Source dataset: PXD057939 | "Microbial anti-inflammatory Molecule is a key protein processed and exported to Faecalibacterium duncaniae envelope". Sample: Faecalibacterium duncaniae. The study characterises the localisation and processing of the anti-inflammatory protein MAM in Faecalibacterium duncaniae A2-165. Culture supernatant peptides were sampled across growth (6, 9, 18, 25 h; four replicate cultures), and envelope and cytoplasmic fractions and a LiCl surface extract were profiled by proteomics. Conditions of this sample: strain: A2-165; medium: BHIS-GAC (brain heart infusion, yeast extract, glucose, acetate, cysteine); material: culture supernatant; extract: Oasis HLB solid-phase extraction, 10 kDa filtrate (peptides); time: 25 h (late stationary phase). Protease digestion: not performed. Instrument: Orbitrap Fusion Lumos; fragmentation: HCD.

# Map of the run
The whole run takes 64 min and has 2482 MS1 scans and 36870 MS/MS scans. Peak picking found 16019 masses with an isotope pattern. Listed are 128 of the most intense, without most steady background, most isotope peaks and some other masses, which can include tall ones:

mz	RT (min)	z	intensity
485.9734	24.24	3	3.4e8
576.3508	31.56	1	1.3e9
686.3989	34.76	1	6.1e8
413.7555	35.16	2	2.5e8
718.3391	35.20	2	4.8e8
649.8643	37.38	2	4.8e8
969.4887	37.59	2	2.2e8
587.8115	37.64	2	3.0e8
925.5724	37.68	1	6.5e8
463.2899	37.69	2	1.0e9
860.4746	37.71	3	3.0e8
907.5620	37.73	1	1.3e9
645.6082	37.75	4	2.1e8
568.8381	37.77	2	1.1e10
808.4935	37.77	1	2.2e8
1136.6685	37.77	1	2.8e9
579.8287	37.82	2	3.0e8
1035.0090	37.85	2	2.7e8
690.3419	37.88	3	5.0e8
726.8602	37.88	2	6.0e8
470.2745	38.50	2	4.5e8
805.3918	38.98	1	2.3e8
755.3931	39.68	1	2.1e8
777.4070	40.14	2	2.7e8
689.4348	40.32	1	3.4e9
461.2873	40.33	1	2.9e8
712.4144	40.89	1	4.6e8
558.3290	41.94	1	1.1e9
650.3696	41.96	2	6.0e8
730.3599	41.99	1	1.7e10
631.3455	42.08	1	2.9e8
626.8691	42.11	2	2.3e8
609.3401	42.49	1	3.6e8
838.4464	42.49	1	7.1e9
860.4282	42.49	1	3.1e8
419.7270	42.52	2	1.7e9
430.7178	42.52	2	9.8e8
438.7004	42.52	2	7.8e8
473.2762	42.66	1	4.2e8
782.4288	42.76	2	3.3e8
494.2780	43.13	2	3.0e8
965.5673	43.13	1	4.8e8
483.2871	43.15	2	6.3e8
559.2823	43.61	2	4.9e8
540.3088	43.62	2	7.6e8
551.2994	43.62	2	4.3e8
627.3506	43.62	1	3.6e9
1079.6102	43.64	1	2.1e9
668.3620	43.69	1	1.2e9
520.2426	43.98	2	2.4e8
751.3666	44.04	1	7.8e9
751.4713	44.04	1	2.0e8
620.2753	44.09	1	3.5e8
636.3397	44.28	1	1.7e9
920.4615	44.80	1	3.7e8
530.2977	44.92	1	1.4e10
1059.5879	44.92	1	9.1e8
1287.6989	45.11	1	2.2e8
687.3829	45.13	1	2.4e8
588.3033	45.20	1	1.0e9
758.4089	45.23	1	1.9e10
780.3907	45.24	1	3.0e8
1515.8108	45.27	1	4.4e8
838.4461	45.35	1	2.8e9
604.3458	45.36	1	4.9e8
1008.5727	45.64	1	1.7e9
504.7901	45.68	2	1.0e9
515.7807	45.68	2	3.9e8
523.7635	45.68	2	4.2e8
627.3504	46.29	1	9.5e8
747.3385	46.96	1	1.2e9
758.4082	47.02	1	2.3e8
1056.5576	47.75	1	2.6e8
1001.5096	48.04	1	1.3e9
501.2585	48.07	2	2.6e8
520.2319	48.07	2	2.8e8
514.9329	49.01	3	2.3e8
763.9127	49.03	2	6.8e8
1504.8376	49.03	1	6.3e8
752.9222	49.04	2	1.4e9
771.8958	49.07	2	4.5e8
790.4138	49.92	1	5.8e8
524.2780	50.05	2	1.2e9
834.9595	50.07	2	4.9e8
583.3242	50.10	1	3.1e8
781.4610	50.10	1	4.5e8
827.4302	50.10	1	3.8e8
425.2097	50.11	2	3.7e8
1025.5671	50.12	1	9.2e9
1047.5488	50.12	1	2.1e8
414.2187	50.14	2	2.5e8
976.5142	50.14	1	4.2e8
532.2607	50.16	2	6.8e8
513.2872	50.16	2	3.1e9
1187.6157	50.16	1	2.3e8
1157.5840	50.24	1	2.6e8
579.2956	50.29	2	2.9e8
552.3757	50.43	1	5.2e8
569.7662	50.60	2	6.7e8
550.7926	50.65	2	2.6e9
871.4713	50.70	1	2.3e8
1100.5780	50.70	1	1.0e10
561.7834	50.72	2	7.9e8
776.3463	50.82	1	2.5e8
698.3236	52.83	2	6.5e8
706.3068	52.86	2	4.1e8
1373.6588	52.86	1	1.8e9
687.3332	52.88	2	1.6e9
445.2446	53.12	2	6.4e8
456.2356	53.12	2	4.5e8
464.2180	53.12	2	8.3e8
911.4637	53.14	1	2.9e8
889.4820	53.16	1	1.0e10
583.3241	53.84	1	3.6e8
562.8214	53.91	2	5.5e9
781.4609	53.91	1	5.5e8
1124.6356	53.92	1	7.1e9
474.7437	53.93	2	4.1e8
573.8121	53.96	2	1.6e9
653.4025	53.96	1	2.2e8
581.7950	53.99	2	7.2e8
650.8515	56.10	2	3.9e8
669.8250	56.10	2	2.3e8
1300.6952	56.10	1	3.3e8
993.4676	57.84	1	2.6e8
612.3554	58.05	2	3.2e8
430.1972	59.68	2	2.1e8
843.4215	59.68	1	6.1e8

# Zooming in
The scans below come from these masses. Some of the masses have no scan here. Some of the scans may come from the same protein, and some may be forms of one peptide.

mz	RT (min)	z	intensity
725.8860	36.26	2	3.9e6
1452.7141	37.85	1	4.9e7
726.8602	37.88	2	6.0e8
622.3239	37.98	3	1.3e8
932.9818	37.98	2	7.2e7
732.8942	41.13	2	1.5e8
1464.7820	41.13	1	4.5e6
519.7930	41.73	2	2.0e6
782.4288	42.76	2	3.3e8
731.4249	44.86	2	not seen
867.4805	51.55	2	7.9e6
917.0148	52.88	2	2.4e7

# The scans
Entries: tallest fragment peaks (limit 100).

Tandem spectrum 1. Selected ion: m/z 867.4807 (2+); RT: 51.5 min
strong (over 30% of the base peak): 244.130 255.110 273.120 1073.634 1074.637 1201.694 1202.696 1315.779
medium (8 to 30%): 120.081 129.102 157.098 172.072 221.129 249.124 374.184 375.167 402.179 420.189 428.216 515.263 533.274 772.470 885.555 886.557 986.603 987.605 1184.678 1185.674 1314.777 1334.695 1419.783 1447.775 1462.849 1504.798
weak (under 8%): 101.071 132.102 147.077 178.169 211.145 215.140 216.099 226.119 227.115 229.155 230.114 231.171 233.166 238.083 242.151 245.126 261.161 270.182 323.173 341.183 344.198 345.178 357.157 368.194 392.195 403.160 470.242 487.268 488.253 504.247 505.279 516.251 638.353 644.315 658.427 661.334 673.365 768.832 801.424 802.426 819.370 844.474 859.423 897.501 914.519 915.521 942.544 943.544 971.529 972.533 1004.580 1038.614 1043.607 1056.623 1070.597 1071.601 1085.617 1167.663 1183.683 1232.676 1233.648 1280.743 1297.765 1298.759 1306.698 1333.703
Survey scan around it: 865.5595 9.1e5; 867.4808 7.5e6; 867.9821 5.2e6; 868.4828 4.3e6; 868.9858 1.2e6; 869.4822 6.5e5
Candidate sequences:
1. GNTFLQSTINRTIGVL | 99%
Fragment matches:
101.071: immonium Q
120.081: immonium F
132.102: y_1
172.072: b_2
231.171: y_2
245.126: a_3
255.110: b_3-H2O
270.182: y_3-H2O
273.120: b_3
392.195: a_4
402.179: b_4-H2O
403.160: b_4-NH3
420.189: b_4
505.279: a_5
515.263: b_5-H2O
516.251: b_5-NH3
533.274: b_5
658.427: y_6
661.334: b_6
772.470: y_7
885.555: y_8
986.603: y_9
1073.634: y_10
1183.683: y_11-H2O
1201.694: y_11
1314.777: y_12

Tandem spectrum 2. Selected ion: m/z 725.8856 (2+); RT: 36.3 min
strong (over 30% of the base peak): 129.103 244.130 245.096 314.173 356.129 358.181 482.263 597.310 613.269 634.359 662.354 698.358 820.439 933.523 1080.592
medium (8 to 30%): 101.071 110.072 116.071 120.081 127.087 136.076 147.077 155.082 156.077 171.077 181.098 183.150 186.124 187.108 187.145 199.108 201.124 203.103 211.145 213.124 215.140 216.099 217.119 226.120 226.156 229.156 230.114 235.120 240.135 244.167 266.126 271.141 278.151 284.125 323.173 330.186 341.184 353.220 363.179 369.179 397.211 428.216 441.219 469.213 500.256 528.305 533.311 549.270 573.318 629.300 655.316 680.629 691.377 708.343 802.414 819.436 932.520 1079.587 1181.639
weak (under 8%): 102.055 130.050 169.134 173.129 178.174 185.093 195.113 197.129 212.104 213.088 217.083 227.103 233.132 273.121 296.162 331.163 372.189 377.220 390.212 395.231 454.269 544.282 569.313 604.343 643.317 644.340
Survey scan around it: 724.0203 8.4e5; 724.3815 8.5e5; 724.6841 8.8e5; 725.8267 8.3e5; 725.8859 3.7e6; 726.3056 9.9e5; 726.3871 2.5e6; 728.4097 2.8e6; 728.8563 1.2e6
Candidate sequences:
1. VGNTFLQSTINRT | 90%
Fragment matches:
101.071: immonium Q
102.055: y_1-H2O
120.081: immonium F
129.103: a_2
271.141: b_3
372.189: b_4
390.212: y_3
604.343: y_5
691.377: y_6
802.414: y_7-NH3
819.436: y_7
932.520: y_8
1079.587: y_9

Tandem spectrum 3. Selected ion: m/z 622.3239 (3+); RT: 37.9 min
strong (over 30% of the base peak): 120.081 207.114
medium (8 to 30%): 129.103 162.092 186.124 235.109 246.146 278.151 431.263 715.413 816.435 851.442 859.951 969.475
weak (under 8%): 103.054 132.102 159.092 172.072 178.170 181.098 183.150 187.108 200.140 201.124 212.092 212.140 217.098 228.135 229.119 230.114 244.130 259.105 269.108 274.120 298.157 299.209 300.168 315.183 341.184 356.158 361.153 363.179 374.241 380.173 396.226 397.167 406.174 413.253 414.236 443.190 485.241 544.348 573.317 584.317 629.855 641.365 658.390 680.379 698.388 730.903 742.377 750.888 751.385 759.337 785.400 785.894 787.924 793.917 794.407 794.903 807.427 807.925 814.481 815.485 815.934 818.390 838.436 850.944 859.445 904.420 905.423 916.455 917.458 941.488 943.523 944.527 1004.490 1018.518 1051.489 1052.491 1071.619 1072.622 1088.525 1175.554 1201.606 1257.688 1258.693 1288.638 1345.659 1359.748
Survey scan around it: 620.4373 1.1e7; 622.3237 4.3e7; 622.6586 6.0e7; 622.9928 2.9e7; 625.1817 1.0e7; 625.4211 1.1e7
Candidate sequences:
1. FSGNTTWKEVGNIGKNL | 99%
Fragment matches:
120.081: immonium F
132.102: y_1
159.092: immonium W
172.072: int(GN)
186.124: int(GK)
207.114: a_2
217.098: b_2-H2O
228.135: y_2-H2O
229.119: y_2-NH3
235.109: b_2
246.146: y_2
259.105: int(SGN)
274.120: b_3-H2O
299.209: int(IGK)
300.168: int(GKN)
315.183: int(WK)
374.241: y_3
406.174: b_4
413.253: y_4-H2O
414.236: y_4-NH3
431.263: y_4
544.348: y_5
641.365: y_6-NH3
658.390: y_6
698.388: y_7-NH3
715.413: y_7
807.427: y_15-NH3(2+)
807.925: y_15-NH3(2+) isotope
814.481: y_8
815.934: y_15(2+)
850.944: y_16-NH3(2+)
859.445: y_16(2+)
905.423: b_8-NH3
943.523: y_9
1051.489: b_9
1071.619: y_10
1257.688: y_11

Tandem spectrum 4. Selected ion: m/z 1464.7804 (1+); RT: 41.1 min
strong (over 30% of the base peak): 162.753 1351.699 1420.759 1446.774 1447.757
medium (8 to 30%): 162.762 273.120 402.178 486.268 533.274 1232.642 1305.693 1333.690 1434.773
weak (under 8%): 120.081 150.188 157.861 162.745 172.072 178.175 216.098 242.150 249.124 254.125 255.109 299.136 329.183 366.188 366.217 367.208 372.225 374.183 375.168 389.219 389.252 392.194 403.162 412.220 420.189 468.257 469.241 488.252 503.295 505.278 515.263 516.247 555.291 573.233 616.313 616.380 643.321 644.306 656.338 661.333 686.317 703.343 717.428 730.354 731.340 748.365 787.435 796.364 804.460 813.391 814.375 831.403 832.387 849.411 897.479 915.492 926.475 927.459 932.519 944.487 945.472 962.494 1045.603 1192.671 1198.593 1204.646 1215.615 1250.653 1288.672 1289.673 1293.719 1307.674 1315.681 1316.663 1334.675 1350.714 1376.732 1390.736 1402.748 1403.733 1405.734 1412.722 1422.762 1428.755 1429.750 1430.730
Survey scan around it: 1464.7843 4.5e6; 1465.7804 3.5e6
Compared with scan 1, this peptide measures about 269.17 Da lighter. Recurring here: that scan's b_2, b_3, b_4, b_5 and b_6. Shifted by that mass: that scan's y_6 to 389.252 (y_3 here), y_7 to 503.295 (y_4 here), y_8 to 616.380 (y_5 here), y_9 to 717.428 (y_6 here), y_10 to 804.460 (y_7 here).
Candidate sequences:
1. GNTFLQSTINRTI | 99%
Fragment matches:
120.081: immonium F
172.072: b_2
273.120: b_3
329.183: int(LQS)
389.219: int(FLQ)
389.252: y_3
392.194: a_4
420.189: b_4
503.295: y_4
505.278: a_5
533.274: b_5
616.380: y_5
643.321: b_6-H2O
644.306: b_6-NH3
661.333: b_6
717.428: y_6
730.354: b_7-H2O
731.340: b_7-NH3
748.365: b_7
787.435: y_7-NH3
804.460: y_7
831.403: b_8-H2O
832.387: b_8-NH3
849.411: b_8
915.492: y_8-NH3
932.519: y_8
944.487: b_9-H2O
945.472: b_9-NH3
962.494: b_9
1045.603: y_9
1192.671: y_10
1204.646: a_11
1215.615: b_11-NH3
1232.642: b_11
1293.719: y_11
1305.693: a_12
1315.681: b_12-H2O
1316.663: b_12-NH3
1333.690: b_12
1390.736: y_12-NH3
1446.774: parent-H2O
1447.757: parent-NH3

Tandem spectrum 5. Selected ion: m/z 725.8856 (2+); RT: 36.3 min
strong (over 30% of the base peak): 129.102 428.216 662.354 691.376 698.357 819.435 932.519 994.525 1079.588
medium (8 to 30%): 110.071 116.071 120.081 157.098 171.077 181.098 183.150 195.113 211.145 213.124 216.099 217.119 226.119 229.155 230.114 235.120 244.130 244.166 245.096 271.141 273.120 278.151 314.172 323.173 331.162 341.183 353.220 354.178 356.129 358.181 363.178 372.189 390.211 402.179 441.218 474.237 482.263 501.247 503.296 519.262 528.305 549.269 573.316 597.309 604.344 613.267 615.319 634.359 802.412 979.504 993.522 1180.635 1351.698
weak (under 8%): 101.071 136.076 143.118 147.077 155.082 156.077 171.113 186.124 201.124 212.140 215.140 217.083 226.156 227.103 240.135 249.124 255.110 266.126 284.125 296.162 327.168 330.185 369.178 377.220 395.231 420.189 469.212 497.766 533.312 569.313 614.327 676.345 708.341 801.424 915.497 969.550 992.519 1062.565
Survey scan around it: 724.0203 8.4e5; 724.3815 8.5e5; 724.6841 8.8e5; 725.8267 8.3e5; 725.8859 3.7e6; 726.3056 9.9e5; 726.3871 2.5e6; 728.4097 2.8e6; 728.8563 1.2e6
The same precursor as scan 2 and at about the same time. Recurring here: that scan's b_3, b_4, y_3, y_5, y_6, y_7, y_8 and y_9.
Candidate sequences:
1. VGNTFLQSTINRT | 99%
Fragment matches:
101.071: immonium Q
120.081: immonium F
129.102: a_2
157.098: b_2
255.110: int(GNT-H2O)
271.141: b_3
273.120: int(GNT)
354.178: b_4-H2O
372.189: b_4
390.211: y_3
420.189: int(GNTF)
501.247: b_5-H2O
503.296: y_4
519.262: b_5
604.344: y_5
614.327: b_6-H2O
615.319: b_6-NH3
691.376: y_6
801.424: y_7-H2O
802.412: y_7-NH3
819.435: y_7
915.497: y_8-NH3
932.519: y_8
1062.565: y_9-NH3
1079.588: y_9
1180.635: y_10
1351.698: y_12

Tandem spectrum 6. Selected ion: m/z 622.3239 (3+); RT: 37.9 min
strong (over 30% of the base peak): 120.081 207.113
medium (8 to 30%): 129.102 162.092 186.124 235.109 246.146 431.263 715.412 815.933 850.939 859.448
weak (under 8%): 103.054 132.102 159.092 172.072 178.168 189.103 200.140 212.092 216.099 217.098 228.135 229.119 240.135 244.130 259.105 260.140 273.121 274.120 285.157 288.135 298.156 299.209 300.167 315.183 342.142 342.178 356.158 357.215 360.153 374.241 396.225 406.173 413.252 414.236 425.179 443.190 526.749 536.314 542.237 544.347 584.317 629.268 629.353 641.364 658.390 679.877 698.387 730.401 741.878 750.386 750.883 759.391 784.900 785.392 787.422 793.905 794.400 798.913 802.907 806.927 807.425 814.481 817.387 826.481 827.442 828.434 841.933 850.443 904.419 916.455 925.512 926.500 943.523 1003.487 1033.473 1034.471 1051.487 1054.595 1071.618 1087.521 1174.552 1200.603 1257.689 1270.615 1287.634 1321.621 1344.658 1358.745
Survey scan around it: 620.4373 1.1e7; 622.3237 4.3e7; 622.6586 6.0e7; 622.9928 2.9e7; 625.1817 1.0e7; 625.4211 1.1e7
The same precursor as scan 3 and at about the same time. The peaks in common include scan 3's y_6, y_7, y_8, y_9, y_10, y_11, y_15(2+) and y_16(2+).
Candidate sequences:
1. FSGNTTWKEVGNIGKNL | 99%
Fragment matches:
120.081: immonium F
132.102: y_1
159.092: immonium W
172.072: int(GN)
186.124: int(GK)
207.113: a_2
216.099: int(NT)
217.098: b_2-H2O
228.135: y_2-H2O
229.119: y_2-NH3
235.109: b_2
246.146: y_2
259.105: int(SGN)
260.140: int(TW-CO)
273.121: int(GNT)
274.120: b_3-H2O
285.157: int(GNI)
288.135: int(TW)
299.209: int(IGK)
300.167: int(GKN)
315.183: int(WK)
342.178: int(GNIG)
357.215: y_3-NH3
360.153: int(SGNT)
374.241: y_3
406.173: b_4
413.252: y_4-H2O
414.236: y_4-NH3
431.263: y_4
536.314: y_10(2+)
544.347: y_5
629.353: y_11(2+)
641.364: y_6-NH3
658.390: y_6
679.877: y_12(2+)
698.387: y_7-NH3
715.412: y_7
730.401: y_13(2+)
787.422: y_14(2+)
806.927: y_15-H2O(2+)
807.425: y_15-NH3(2+)
814.481: y_8
815.933: y_15(2+)
850.443: y_16-H2O(2+)
850.939: y_16-NH3(2+)
859.448: y_16(2+)
925.512: y_9-H2O
926.500: y_9-NH3
943.523: y_9
1033.473: b_9-H2O
1034.471: b_9-H2O isotope
1051.487: b_9
1054.595: y_10-NH3
1071.618: y_10
1257.689: y_11
1321.621: b_12
1358.745: y_12

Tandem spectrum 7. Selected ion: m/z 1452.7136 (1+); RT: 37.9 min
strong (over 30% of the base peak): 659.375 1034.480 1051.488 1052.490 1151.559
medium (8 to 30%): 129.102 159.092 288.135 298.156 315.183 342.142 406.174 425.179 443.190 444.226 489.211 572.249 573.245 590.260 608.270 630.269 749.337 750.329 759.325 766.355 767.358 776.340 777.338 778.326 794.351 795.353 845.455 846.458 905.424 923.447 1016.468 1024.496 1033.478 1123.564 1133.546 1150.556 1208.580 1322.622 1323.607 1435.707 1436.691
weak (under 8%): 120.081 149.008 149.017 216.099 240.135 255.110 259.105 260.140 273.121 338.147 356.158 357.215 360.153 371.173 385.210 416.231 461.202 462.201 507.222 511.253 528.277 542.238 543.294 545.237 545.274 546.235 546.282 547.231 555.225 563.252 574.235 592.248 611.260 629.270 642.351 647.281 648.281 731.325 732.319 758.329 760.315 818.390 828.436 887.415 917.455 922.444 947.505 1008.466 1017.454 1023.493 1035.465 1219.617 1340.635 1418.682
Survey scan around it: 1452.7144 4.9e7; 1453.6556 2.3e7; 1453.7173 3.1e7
Compared with scan 3, this peptide measures about 412.24 Da lighter. Recurring here: scan 3's b_4 and b_9. Shifted by that mass: scan 3's y_10 to 659.375 (y_6 here), y_11 to 845.455 (y_7 here).
Candidate sequences:
1. FSGNTTWKEVGNI | 99%
Fragment matches:
120.081: immonium F
159.092: immonium W
255.110: int(GNT-H2O)
259.105: int(SGN)
273.121: int(GNT)
357.215: int(KEV)
360.153: int(SGNT)
406.174: b_4
416.231: int(TWK)
444.226: int(WKE)
507.222: b_5
543.294: int(WKEV)
545.274: int(TWKE)
590.260: b_6-H2O
608.270: b_6
642.351: y_6-NH3
659.375: y_6
766.355: a_7
776.340: b_7-H2O
794.351: b_7
828.436: y_7-NH3
845.455: y_7
905.424: b_8-NH3
922.444: b_8
1023.493: a_9
1033.478: b_9-H2O
1051.488: b_9
1150.556: b_10

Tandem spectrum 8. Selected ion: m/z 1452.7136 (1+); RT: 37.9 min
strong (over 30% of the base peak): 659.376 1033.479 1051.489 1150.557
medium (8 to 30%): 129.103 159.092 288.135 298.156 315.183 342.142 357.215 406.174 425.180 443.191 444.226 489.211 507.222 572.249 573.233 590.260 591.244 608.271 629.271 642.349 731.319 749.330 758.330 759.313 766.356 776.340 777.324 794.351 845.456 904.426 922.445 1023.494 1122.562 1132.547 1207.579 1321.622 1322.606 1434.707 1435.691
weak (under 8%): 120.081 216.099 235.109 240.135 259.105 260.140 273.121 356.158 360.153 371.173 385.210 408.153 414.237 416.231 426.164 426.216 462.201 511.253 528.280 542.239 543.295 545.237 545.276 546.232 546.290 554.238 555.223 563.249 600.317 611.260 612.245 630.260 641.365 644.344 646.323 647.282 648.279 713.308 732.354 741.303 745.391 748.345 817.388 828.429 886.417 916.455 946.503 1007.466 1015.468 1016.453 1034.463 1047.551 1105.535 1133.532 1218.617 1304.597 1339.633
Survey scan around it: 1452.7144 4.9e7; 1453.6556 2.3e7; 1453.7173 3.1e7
The same precursor as scan 7 and at about the same time. Recurring here: scan 7's b_5, b_6, b_7, b_8, b_9, b_10, y_6 and y_7.
Candidate sequences:
1. FSGNTTWKEVGNI | 99%
Fragment matches:
120.081: immonium F
159.092: immonium W
216.099: int(NT)
235.109: b_2
259.105: int(SGN)
260.140: int(TW-CO)
273.121: int(GNT)
288.135: int(TW)
315.183: int(WK)
357.215: int(KEV)
360.153: int(SGNT)
406.174: b_4
414.237: int(KEVG)
416.231: int(TWK)
426.216: int(WKE-H2O)
444.226: int(WKE)
507.222: b_5
543.295: int(WKEV)
545.276: int(TWKE)
590.260: b_6-H2O
591.244: b_6-NH3
608.271: b_6
641.365: y_6-H2O
642.349: y_6-NH3
659.376: y_6
766.356: a_7
776.340: b_7-H2O
777.324: b_7-NH3
794.351: b_7
828.429: y_7-NH3
845.456: y_7
922.445: b_8
946.503: y_8
1023.494: a_9
1033.479: b_9-H2O
1034.463: b_9-NH3
1047.551: y_9
1051.489: b_9
1122.562: a_10
1132.547: b_10-H2O
1133.532: b_10-NH3
1150.557: b_10
1207.579: b_11
1218.617: y_11
1304.597: b_12-NH3
1321.622: b_12
1434.707: parent-H2O
1435.691: parent-NH3

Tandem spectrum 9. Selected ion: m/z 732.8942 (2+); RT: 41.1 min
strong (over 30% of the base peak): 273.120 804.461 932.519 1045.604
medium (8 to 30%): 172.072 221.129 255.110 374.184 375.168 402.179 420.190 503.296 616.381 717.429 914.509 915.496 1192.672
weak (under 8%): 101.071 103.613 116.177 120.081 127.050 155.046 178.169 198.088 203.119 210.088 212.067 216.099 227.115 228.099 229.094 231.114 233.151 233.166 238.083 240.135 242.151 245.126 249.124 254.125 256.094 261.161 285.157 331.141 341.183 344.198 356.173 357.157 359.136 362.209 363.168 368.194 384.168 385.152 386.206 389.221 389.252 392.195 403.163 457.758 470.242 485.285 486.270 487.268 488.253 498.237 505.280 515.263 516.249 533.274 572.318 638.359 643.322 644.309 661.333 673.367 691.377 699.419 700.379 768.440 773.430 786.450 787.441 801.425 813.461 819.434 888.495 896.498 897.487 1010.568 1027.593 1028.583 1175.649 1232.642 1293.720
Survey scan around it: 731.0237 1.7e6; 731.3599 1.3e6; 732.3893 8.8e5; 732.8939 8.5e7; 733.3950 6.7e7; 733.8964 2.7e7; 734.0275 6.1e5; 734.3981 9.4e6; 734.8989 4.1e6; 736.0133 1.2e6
Same neutral mass as scan 4, in a different charge state and at about the same time. Recurring here: that scan's y_4, y_5, y_6, y_7, y_8, y_9, y_10 and y_11.
Candidate sequences:
1. GNTFLQSTINRTI | 99%
Fragment matches:
101.071: immonium Q
120.081: immonium F
155.046: b_2-NH3
172.072: b_2
198.088: int(NT-H2O)
216.099: int(NT)
221.129: int(TF-CO)
231.114: int(TF-H2O)
233.151: y_2
233.166: int(FL-CO)
242.151: int(LQ)
245.126: a_3
249.124: int(TF)
255.110: b_3-H2O
256.094: b_3-NH3
261.161: int(FL)
273.120: b_3
344.198: int(TFL-H2O)
362.209: int(TFL)
363.168: int(NTF)
389.221: int(FLQ)
389.252: y_3
392.195: a_4
402.179: b_4-H2O
403.163: b_4-NH3
420.190: b_4
457.758: y_8-H2O(2+)
485.285: y_4-H2O
486.270: y_4-NH3
503.296: y_4
505.280: a_5
515.263: b_5-H2O
516.249: b_5-NH3
533.274: b_5
616.381: y_5
638.359: y_11-H2O(2+)
643.322: b_6-H2O
644.309: b_6-NH3
661.333: b_6
699.419: y_6-H2O
717.429: y_6
786.450: y_7-H2O
787.441: y_7-NH3
804.461: y_7
914.509: y_8-H2O
915.496: y_8-NH3
932.519: y_8
1027.593: y_9-H2O
1028.583: y_9-NH3
1045.604: y_9
1175.649: y_10-NH3
1192.672: y_10
1232.642: b_11
1293.720: y_11

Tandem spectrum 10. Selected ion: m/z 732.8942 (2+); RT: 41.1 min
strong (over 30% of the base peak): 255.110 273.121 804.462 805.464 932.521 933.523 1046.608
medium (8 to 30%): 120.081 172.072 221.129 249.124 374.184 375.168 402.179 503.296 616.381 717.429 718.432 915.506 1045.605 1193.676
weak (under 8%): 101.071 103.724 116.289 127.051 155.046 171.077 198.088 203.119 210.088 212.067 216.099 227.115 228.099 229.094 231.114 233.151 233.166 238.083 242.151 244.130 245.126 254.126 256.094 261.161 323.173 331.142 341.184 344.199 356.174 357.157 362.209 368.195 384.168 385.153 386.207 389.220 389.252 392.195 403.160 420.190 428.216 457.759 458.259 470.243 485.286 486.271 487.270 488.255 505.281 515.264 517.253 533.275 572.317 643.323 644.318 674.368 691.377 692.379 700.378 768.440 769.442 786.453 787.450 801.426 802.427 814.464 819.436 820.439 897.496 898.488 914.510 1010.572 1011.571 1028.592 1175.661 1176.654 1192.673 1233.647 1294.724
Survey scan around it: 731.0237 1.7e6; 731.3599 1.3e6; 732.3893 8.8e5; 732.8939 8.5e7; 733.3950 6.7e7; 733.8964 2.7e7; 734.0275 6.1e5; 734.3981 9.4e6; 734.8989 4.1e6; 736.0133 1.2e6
Same precursor as scan 9 and at about the same time. The peaks in common include scan 9's y_3, y_4, y_5, y_6, y_7, y_8, y_9 and y_10.
Candidate sequences:
1. GNTFLQSTINRTI | 99%
Fragment matches:
101.071: immonium Q
120.081: immonium F
155.046: b_2-NH3
172.072: b_2
198.088: int(NT-H2O)
216.099: int(NT)
221.129: int(TF-CO)
231.114: int(TF-H2O)
233.151: y_2
233.166: int(FL-CO)
242.151: int(LQ)
245.126: a_3
249.124: int(TF)
255.110: b_3-H2O
256.094: b_3-NH3
261.161: int(FL)
273.121: b_3
344.199: int(TFL-H2O)
362.209: int(TFL)
389.220: int(FLQ)
389.252: y_3
392.195: a_4
402.179: b_4-H2O
403.160: b_4-NH3
420.190: b_4
457.759: y_8-H2O(2+)
485.286: y_4-H2O
486.271: y_4-NH3
503.296: y_4
505.281: a_5
515.264: b_5-H2O
533.275: b_5
616.381: y_5
643.323: b_6-H2O
717.429: y_6
786.453: y_7-H2O
804.462: y_7
914.510: y_8-H2O
932.521: y_8
1045.605: y_9
1192.673: y_10

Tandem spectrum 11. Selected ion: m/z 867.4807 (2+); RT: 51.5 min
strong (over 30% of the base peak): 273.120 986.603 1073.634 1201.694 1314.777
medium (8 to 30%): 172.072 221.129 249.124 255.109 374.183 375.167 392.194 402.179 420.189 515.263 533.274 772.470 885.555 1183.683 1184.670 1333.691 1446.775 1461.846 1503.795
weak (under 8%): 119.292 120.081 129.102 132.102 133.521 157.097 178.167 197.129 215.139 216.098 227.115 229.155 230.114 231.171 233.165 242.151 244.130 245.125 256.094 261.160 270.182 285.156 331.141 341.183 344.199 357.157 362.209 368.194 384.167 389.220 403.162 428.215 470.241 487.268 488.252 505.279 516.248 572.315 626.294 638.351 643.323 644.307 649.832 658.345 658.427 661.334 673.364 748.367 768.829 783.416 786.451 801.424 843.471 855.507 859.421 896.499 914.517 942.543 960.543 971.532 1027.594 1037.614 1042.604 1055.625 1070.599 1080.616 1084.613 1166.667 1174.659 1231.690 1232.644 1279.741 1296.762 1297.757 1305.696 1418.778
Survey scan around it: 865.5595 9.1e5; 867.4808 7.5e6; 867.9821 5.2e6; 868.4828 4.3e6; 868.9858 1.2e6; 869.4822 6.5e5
The same precursor as scan 1 and at about the same time. The peaks in common include that scan's y_2, y_6, y_7, y_8, y_9, y_10, y_11 and y_12.
Candidate sequences:
1. GNTFLQSTINRTIGVL | 99%
Fragment matches:
120.081: immonium F
129.102: int(GV-CO)
132.102: y_1
157.097: int(GV)
172.072: b_2
197.129: int(TI-H2O)
215.139: int(TI)
216.098: int(NT)
221.129: int(TF-CO)
231.171: y_2
233.165: int(FL-CO)
242.151: int(LQ)
245.125: a_3
249.124: int(TF)
255.109: b_3-H2O
256.094: b_3-NH3
261.160: int(FL)
270.182: y_3-H2O
273.120: b_3
344.199: int(TFL-H2O)
362.209: int(TFL)
389.220: int(FLQ)
392.194: a_4
402.179: b_4-H2O
403.162: b_4-NH3
420.189: b_4
505.279: a_5
515.263: b_5-H2O
516.248: b_5-NH3
533.274: b_5
643.323: b_6-H2O
644.307: b_6-NH3
658.345: b_12-H2O(2+)
658.427: y_6
661.334: b_6
748.367: b_7
772.470: y_7
885.555: y_8
986.603: y_9
1055.625: y_10-H2O
1073.634: y_10
1183.683: y_11-H2O
1184.670: y_11-NH3
1201.694: y_11
1232.644: b_11
1296.762: y_12-H2O
1297.757: y_12-NH3
1305.696: a_12
1314.777: y_12
1333.691: b_12
1418.778: a_13
1446.775: b_13
1461.846: y_13
1503.795: b_14

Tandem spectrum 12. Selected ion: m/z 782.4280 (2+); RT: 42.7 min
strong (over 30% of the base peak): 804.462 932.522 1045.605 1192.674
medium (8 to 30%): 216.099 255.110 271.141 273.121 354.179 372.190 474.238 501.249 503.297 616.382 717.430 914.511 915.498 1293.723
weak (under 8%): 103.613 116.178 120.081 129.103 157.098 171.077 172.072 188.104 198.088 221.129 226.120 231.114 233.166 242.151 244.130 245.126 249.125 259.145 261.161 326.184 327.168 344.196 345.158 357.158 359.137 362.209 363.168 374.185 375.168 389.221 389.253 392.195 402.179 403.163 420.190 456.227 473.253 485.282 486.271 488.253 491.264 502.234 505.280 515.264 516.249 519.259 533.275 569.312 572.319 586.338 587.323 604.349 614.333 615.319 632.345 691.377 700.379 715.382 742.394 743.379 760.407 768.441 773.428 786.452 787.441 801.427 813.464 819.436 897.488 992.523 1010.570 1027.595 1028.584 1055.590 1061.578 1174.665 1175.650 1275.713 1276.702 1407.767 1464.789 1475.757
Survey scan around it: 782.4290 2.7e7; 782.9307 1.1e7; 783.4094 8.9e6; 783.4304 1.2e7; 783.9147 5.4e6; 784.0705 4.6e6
Compared with scan 9, the neutral mass is about 99.07 Da heavier. Shared peaks include that scan's y_4, y_5, y_6, y_7, y_8, y_9, y_10 and y_11. Shifted by that mass: scan 9's b_2 to 271.141 (b_3 here), b_3 to 372.190 (b_4 here), b_4 to 519.259 (b_5 here), b_5 to 632.345 (b_6 here), b_6 to 760.407 (b_7 here).
Candidate sequences:
1. VGNTFLQSTINRTI | 99%
Fragment matches:
120.081: immonium F
129.103: a_2
157.098: b_2
172.072: int(GN)
188.104: int(NT-CO)
198.088: int(NT-H2O)
216.099: int(NT)
221.129: int(TF-CO)
231.114: int(TF-H2O)
233.166: int(FL-CO)
242.151: int(LQ)
249.125: int(TF)
255.110: int(GNT-H2O)
261.161: int(FL)
271.141: b_3
273.121: int(GNT)
344.196: a_4
345.158: int(NTF-H2O)
354.179: b_4-H2O
362.209: int(TFL)
363.168: int(NTF)
372.190: b_4
389.221: int(FLQ)
389.253: y_3
420.190: int(GNTF)
485.282: y_4-H2O
486.271: y_4-NH3
491.264: a_5
501.249: b_5-H2O
502.234: b_5-NH3
503.297: y_4
519.259: b_5
604.349: a_6
614.333: b_6-H2O
615.319: b_6-NH3
616.382: y_5
632.345: b_6
717.430: y_6
742.394: b_7-H2O
743.379: b_7-NH3
760.407: b_7
773.428: parent-H2O(2+)
786.452: y_7-H2O
787.441: y_7-NH3
804.462: y_7
914.511: y_8-H2O
915.498: y_8-NH3
932.522: y_8
1027.595: y_9-H2O
1028.584: y_9-NH3
1045.605: y_9
1061.578: b_10
1174.665: y_10-H2O
1175.650: y_10-NH3
1192.674: y_10
1275.713: y_11-H2O
1276.702: y_11-NH3
1293.723: y_11
1407.767: y_12
1464.789: y_13

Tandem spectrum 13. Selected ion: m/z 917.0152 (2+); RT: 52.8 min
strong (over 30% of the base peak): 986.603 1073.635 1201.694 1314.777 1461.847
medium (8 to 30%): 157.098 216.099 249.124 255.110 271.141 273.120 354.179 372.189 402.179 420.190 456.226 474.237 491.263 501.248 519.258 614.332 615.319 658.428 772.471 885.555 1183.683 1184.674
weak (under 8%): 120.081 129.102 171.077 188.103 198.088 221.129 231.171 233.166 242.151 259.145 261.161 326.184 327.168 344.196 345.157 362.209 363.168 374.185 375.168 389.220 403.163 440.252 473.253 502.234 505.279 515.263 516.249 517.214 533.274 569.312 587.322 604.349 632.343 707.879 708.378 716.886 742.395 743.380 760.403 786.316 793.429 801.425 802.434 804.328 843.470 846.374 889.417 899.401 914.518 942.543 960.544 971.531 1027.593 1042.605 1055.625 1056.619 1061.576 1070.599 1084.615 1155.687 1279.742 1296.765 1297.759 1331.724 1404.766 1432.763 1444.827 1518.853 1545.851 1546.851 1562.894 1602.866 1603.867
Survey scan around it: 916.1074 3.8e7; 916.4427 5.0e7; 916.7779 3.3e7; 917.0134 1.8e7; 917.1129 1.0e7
Relative to scan 1, the neutral mass is about 99.07 Da heavier. Shared peaks include scan 1's y_2, y_6, y_7, y_8, y_9, y_10, y_11 and y_12. Moved by the same mass: scan 1's b_2 to 271.141 (b_3 here), b_3 to 372.189 (b_4 here), b_4 to 519.258 (b_5 here), b_5 to 632.343 (b_6 here), b_6 to 760.403 (b_7 here).
Candidate sequences:
1. VGNTFLQSTINRTIGVL | 99%
Fragment matches:
120.081: immonium F
129.102: a_2
157.098: b_2
188.103: int(NT-CO)
198.088: int(NT-H2O)
216.099: int(NT)
221.129: int(TF-CO)
231.171: y_2
233.166: int(FL-CO)
242.151: int(LQ)
249.124: int(TF)
255.110: int(GNT-H2O)
261.161: int(FL)
271.141: b_3
273.120: int(GNT)
344.196: a_4
345.157: int(NTF-H2O)
354.179: b_4-H2O
362.209: int(TFL)
363.168: int(NTF)
372.189: b_4
389.220: int(FLQ)
420.190: int(GNTF)
491.263: a_5
501.248: b_5-H2O
502.234: b_5-NH3
519.258: b_5
604.349: a_6
614.332: b_6-H2O
615.319: b_6-NH3
632.343: b_6
658.428: y_6
707.879: b_13-H2O(2+)
708.378: b_13-H2O(2+) isotope
716.886: b_13(2+)
742.395: b_7-H2O
743.380: b_7-NH3
760.403: b_7
772.471: y_7
793.429: b_15-NH3(2+)
885.555: y_8
986.603: y_9
1055.625: y_10-H2O
1056.619: y_10-H2O isotope
1061.576: b_10
1073.635: y_10
1183.683: y_11-H2O
1184.674: y_11-NH3
1201.694: y_11
1296.765: y_12-H2O
1297.759: y_12-NH3
1314.777: y_12
1331.724: b_12
1404.766: a_13
1432.763: b_13
1444.827: y_13-NH3
1461.847: y_13
1545.851: b_14
1546.851: b_14 isotope
1562.894: y_14
1602.866: b_15
1603.867: b_15 isotope

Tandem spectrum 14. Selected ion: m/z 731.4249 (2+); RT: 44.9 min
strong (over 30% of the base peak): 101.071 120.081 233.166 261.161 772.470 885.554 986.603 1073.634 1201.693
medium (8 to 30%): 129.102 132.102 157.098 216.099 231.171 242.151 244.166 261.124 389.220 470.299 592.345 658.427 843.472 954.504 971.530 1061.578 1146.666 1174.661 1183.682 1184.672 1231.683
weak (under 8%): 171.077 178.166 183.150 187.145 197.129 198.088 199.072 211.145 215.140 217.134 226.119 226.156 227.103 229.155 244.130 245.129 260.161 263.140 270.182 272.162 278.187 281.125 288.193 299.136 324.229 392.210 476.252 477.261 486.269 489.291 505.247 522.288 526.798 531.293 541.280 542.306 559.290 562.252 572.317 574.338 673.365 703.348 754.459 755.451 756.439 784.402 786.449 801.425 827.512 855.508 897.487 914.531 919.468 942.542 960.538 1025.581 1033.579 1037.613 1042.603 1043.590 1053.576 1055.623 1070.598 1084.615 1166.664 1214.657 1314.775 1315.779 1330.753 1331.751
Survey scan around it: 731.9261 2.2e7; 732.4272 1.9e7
Relative to scan 1, the neutral mass is about 272.11 Da lighter. The peaks in common include that scan's y_2, y_6, y_7, y_8, y_9, y_10, y_11 and y_12. Shifted by that mass: scan 1's b_5 to 261.161 (b_2 here), b_6 to 389.220 (b_3 here).
Candidate sequences:
1. FLQSTINRTIGVL | 99%
Fragment matches:
101.071: immonium Q
120.081: immonium F
129.102: int(GV-CO)
132.102: y_1
157.098: int(GV)
187.145: int(TI-CO)
197.129: int(TI-H2O)
198.088: int(QS-H2O)
215.140: int(TI)
216.099: int(QS)
231.171: y_2
233.166: a_2
242.151: int(LQ)
261.161: b_2
270.182: y_3-H2O
272.162: int(TIG)
288.193: y_3
389.220: b_3
476.252: b_4
522.288: b_9-H2O(2+)
531.293: b_9(2+)
559.290: b_5-H2O
592.345: y_11-H2O(2+)
658.427: y_6
754.459: y_7-H2O
755.451: y_7-NH3
772.470: y_7
885.554: y_8
960.538: b_8
986.603: y_9
1033.579: a_9
1055.623: y_10-H2O
1061.578: b_9
1073.634: y_10
1146.666: a_10
1174.661: b_10
1183.682: y_11-H2O
1184.672: y_11-NH3
1201.693: y_11
1214.657: b_11-NH3
1231.683: b_11
1314.775: y_12
1315.779: y_12 isotope
1330.753: b_12
1331.751: b_12 isotope

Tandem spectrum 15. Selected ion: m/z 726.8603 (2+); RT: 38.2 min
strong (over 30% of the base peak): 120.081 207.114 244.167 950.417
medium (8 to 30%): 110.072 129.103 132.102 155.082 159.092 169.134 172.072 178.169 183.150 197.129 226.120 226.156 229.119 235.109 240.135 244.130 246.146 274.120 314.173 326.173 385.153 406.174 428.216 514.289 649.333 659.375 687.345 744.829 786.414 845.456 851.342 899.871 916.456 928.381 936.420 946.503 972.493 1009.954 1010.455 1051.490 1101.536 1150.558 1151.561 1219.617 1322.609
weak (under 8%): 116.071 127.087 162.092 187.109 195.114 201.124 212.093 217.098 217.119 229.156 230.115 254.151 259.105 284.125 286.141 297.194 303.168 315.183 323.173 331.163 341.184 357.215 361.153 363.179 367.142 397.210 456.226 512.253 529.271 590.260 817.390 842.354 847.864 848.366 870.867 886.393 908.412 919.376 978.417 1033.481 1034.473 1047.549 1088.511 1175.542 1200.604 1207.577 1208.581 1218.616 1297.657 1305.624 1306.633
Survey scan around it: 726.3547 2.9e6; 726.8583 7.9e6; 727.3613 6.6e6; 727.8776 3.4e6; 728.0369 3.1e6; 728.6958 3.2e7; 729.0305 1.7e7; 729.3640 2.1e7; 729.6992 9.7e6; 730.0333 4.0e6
The same neutral mass as scan 7, at another charge and at about the same time. Recurring here: scan 7's b_4, b_9, b_10, y_6 and y_7.
Candidate sequences:
1. FSGNTTWKEVGNI | 99%
Fragment matches:
120.081: immonium F
132.102: y_1
159.092: immonium W
207.114: a_2
217.098: b_2-H2O
229.119: y_2-NH3
235.109: b_2
246.146: y_2
259.105: int(SGN)
274.120: b_3-H2O
286.141: y_3-NH3
303.168: y_3
357.215: int(KEV)
406.174: b_4
590.260: b_6-H2O
659.375: y_6
845.456: y_7
946.503: y_8
1033.481: b_9-H2O
1047.549: y_9
1051.490: b_9
1150.558: b_10
1151.561: b_10 isotope
1200.604: y_11-H2O
1207.577: b_11
1208.581: b_11 isotope
1218.616: y_11
1219.617: y_11 isotope

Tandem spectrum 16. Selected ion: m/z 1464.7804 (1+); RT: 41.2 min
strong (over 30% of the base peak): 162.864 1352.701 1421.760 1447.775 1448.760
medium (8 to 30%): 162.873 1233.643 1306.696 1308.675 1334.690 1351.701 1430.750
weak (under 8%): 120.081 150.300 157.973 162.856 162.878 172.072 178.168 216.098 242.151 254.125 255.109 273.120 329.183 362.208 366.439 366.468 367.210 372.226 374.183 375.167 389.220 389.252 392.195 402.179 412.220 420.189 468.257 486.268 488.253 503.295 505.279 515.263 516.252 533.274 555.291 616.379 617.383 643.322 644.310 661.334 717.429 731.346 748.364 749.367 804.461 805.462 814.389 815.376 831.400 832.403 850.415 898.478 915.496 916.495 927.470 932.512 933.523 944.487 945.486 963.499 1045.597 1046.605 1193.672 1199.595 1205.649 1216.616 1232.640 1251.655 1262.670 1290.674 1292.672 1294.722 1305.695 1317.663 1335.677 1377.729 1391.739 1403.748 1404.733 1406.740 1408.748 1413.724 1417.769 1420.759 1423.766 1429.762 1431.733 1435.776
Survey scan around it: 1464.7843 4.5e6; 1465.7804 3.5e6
The same precursor as scan 4 and at about the same time. Shared peaks include that scan's b_11, y_3, y_4, y_5, y_6, y_7, y_8 and y_9.
Candidate sequences:
1. GNTFLQSTINRTI | 99%
Fragment matches:
120.081: immonium F
172.072: b_2
273.120: b_3
389.252: y_3
392.195: a_4
420.189: b_4
503.295: y_4
505.279: a_5
533.274: b_5
616.379: y_5
643.322: b_6-H2O
644.310: b_6-NH3
661.334: b_6
717.429: y_6
748.364: b_7
804.461: y_7
831.400: b_8-H2O
915.496: y_8-NH3
932.512: y_8
944.487: b_9-H2O
1045.597: y_9
1232.640: b_11

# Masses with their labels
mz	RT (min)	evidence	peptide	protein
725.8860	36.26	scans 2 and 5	VGNTFLQSTINRT	FAEPRAA2165_01342
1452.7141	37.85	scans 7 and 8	FSGNTTWKEVGNI	FAEPRAA2165_01342
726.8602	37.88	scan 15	FSGNTTWKEVGNI	FAEPRAA2165_01342
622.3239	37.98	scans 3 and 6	FSGNTTWKEVGNIGKNL	FAEPRAA2165_01342
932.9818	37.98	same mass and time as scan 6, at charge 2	FSGNTTWKEVGNIGKNL	FAEPRAA2165_01342
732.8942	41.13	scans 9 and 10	GNTFLQSTINRTI	FAEPRAA2165_01342
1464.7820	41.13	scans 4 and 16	GNTFLQSTINRTI	FAEPRAA2165_01342
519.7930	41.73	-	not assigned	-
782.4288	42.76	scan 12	VGNTFLQSTINRTI	FAEPRAA2165_01342
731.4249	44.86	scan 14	FLQSTINRTIGVL	FAEPRAA2165_01342
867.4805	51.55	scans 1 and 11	GNTFLQSTINRTIGVL	FAEPRAA2165_01342
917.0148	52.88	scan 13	VGNTFLQSTINRTIGVL	FAEPRAA2165_01342

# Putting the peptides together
- Scans 1, 2, 3, 4, 5, 6, 7, 8, 9, 10, 11, 12, 13, 14, 15 and 16: 8 peptides of Microbial anti-inflammatory molecule (FAEPRAA2165_01342, C7H4X2). These scans cover residues 52-85 of its 135 residues.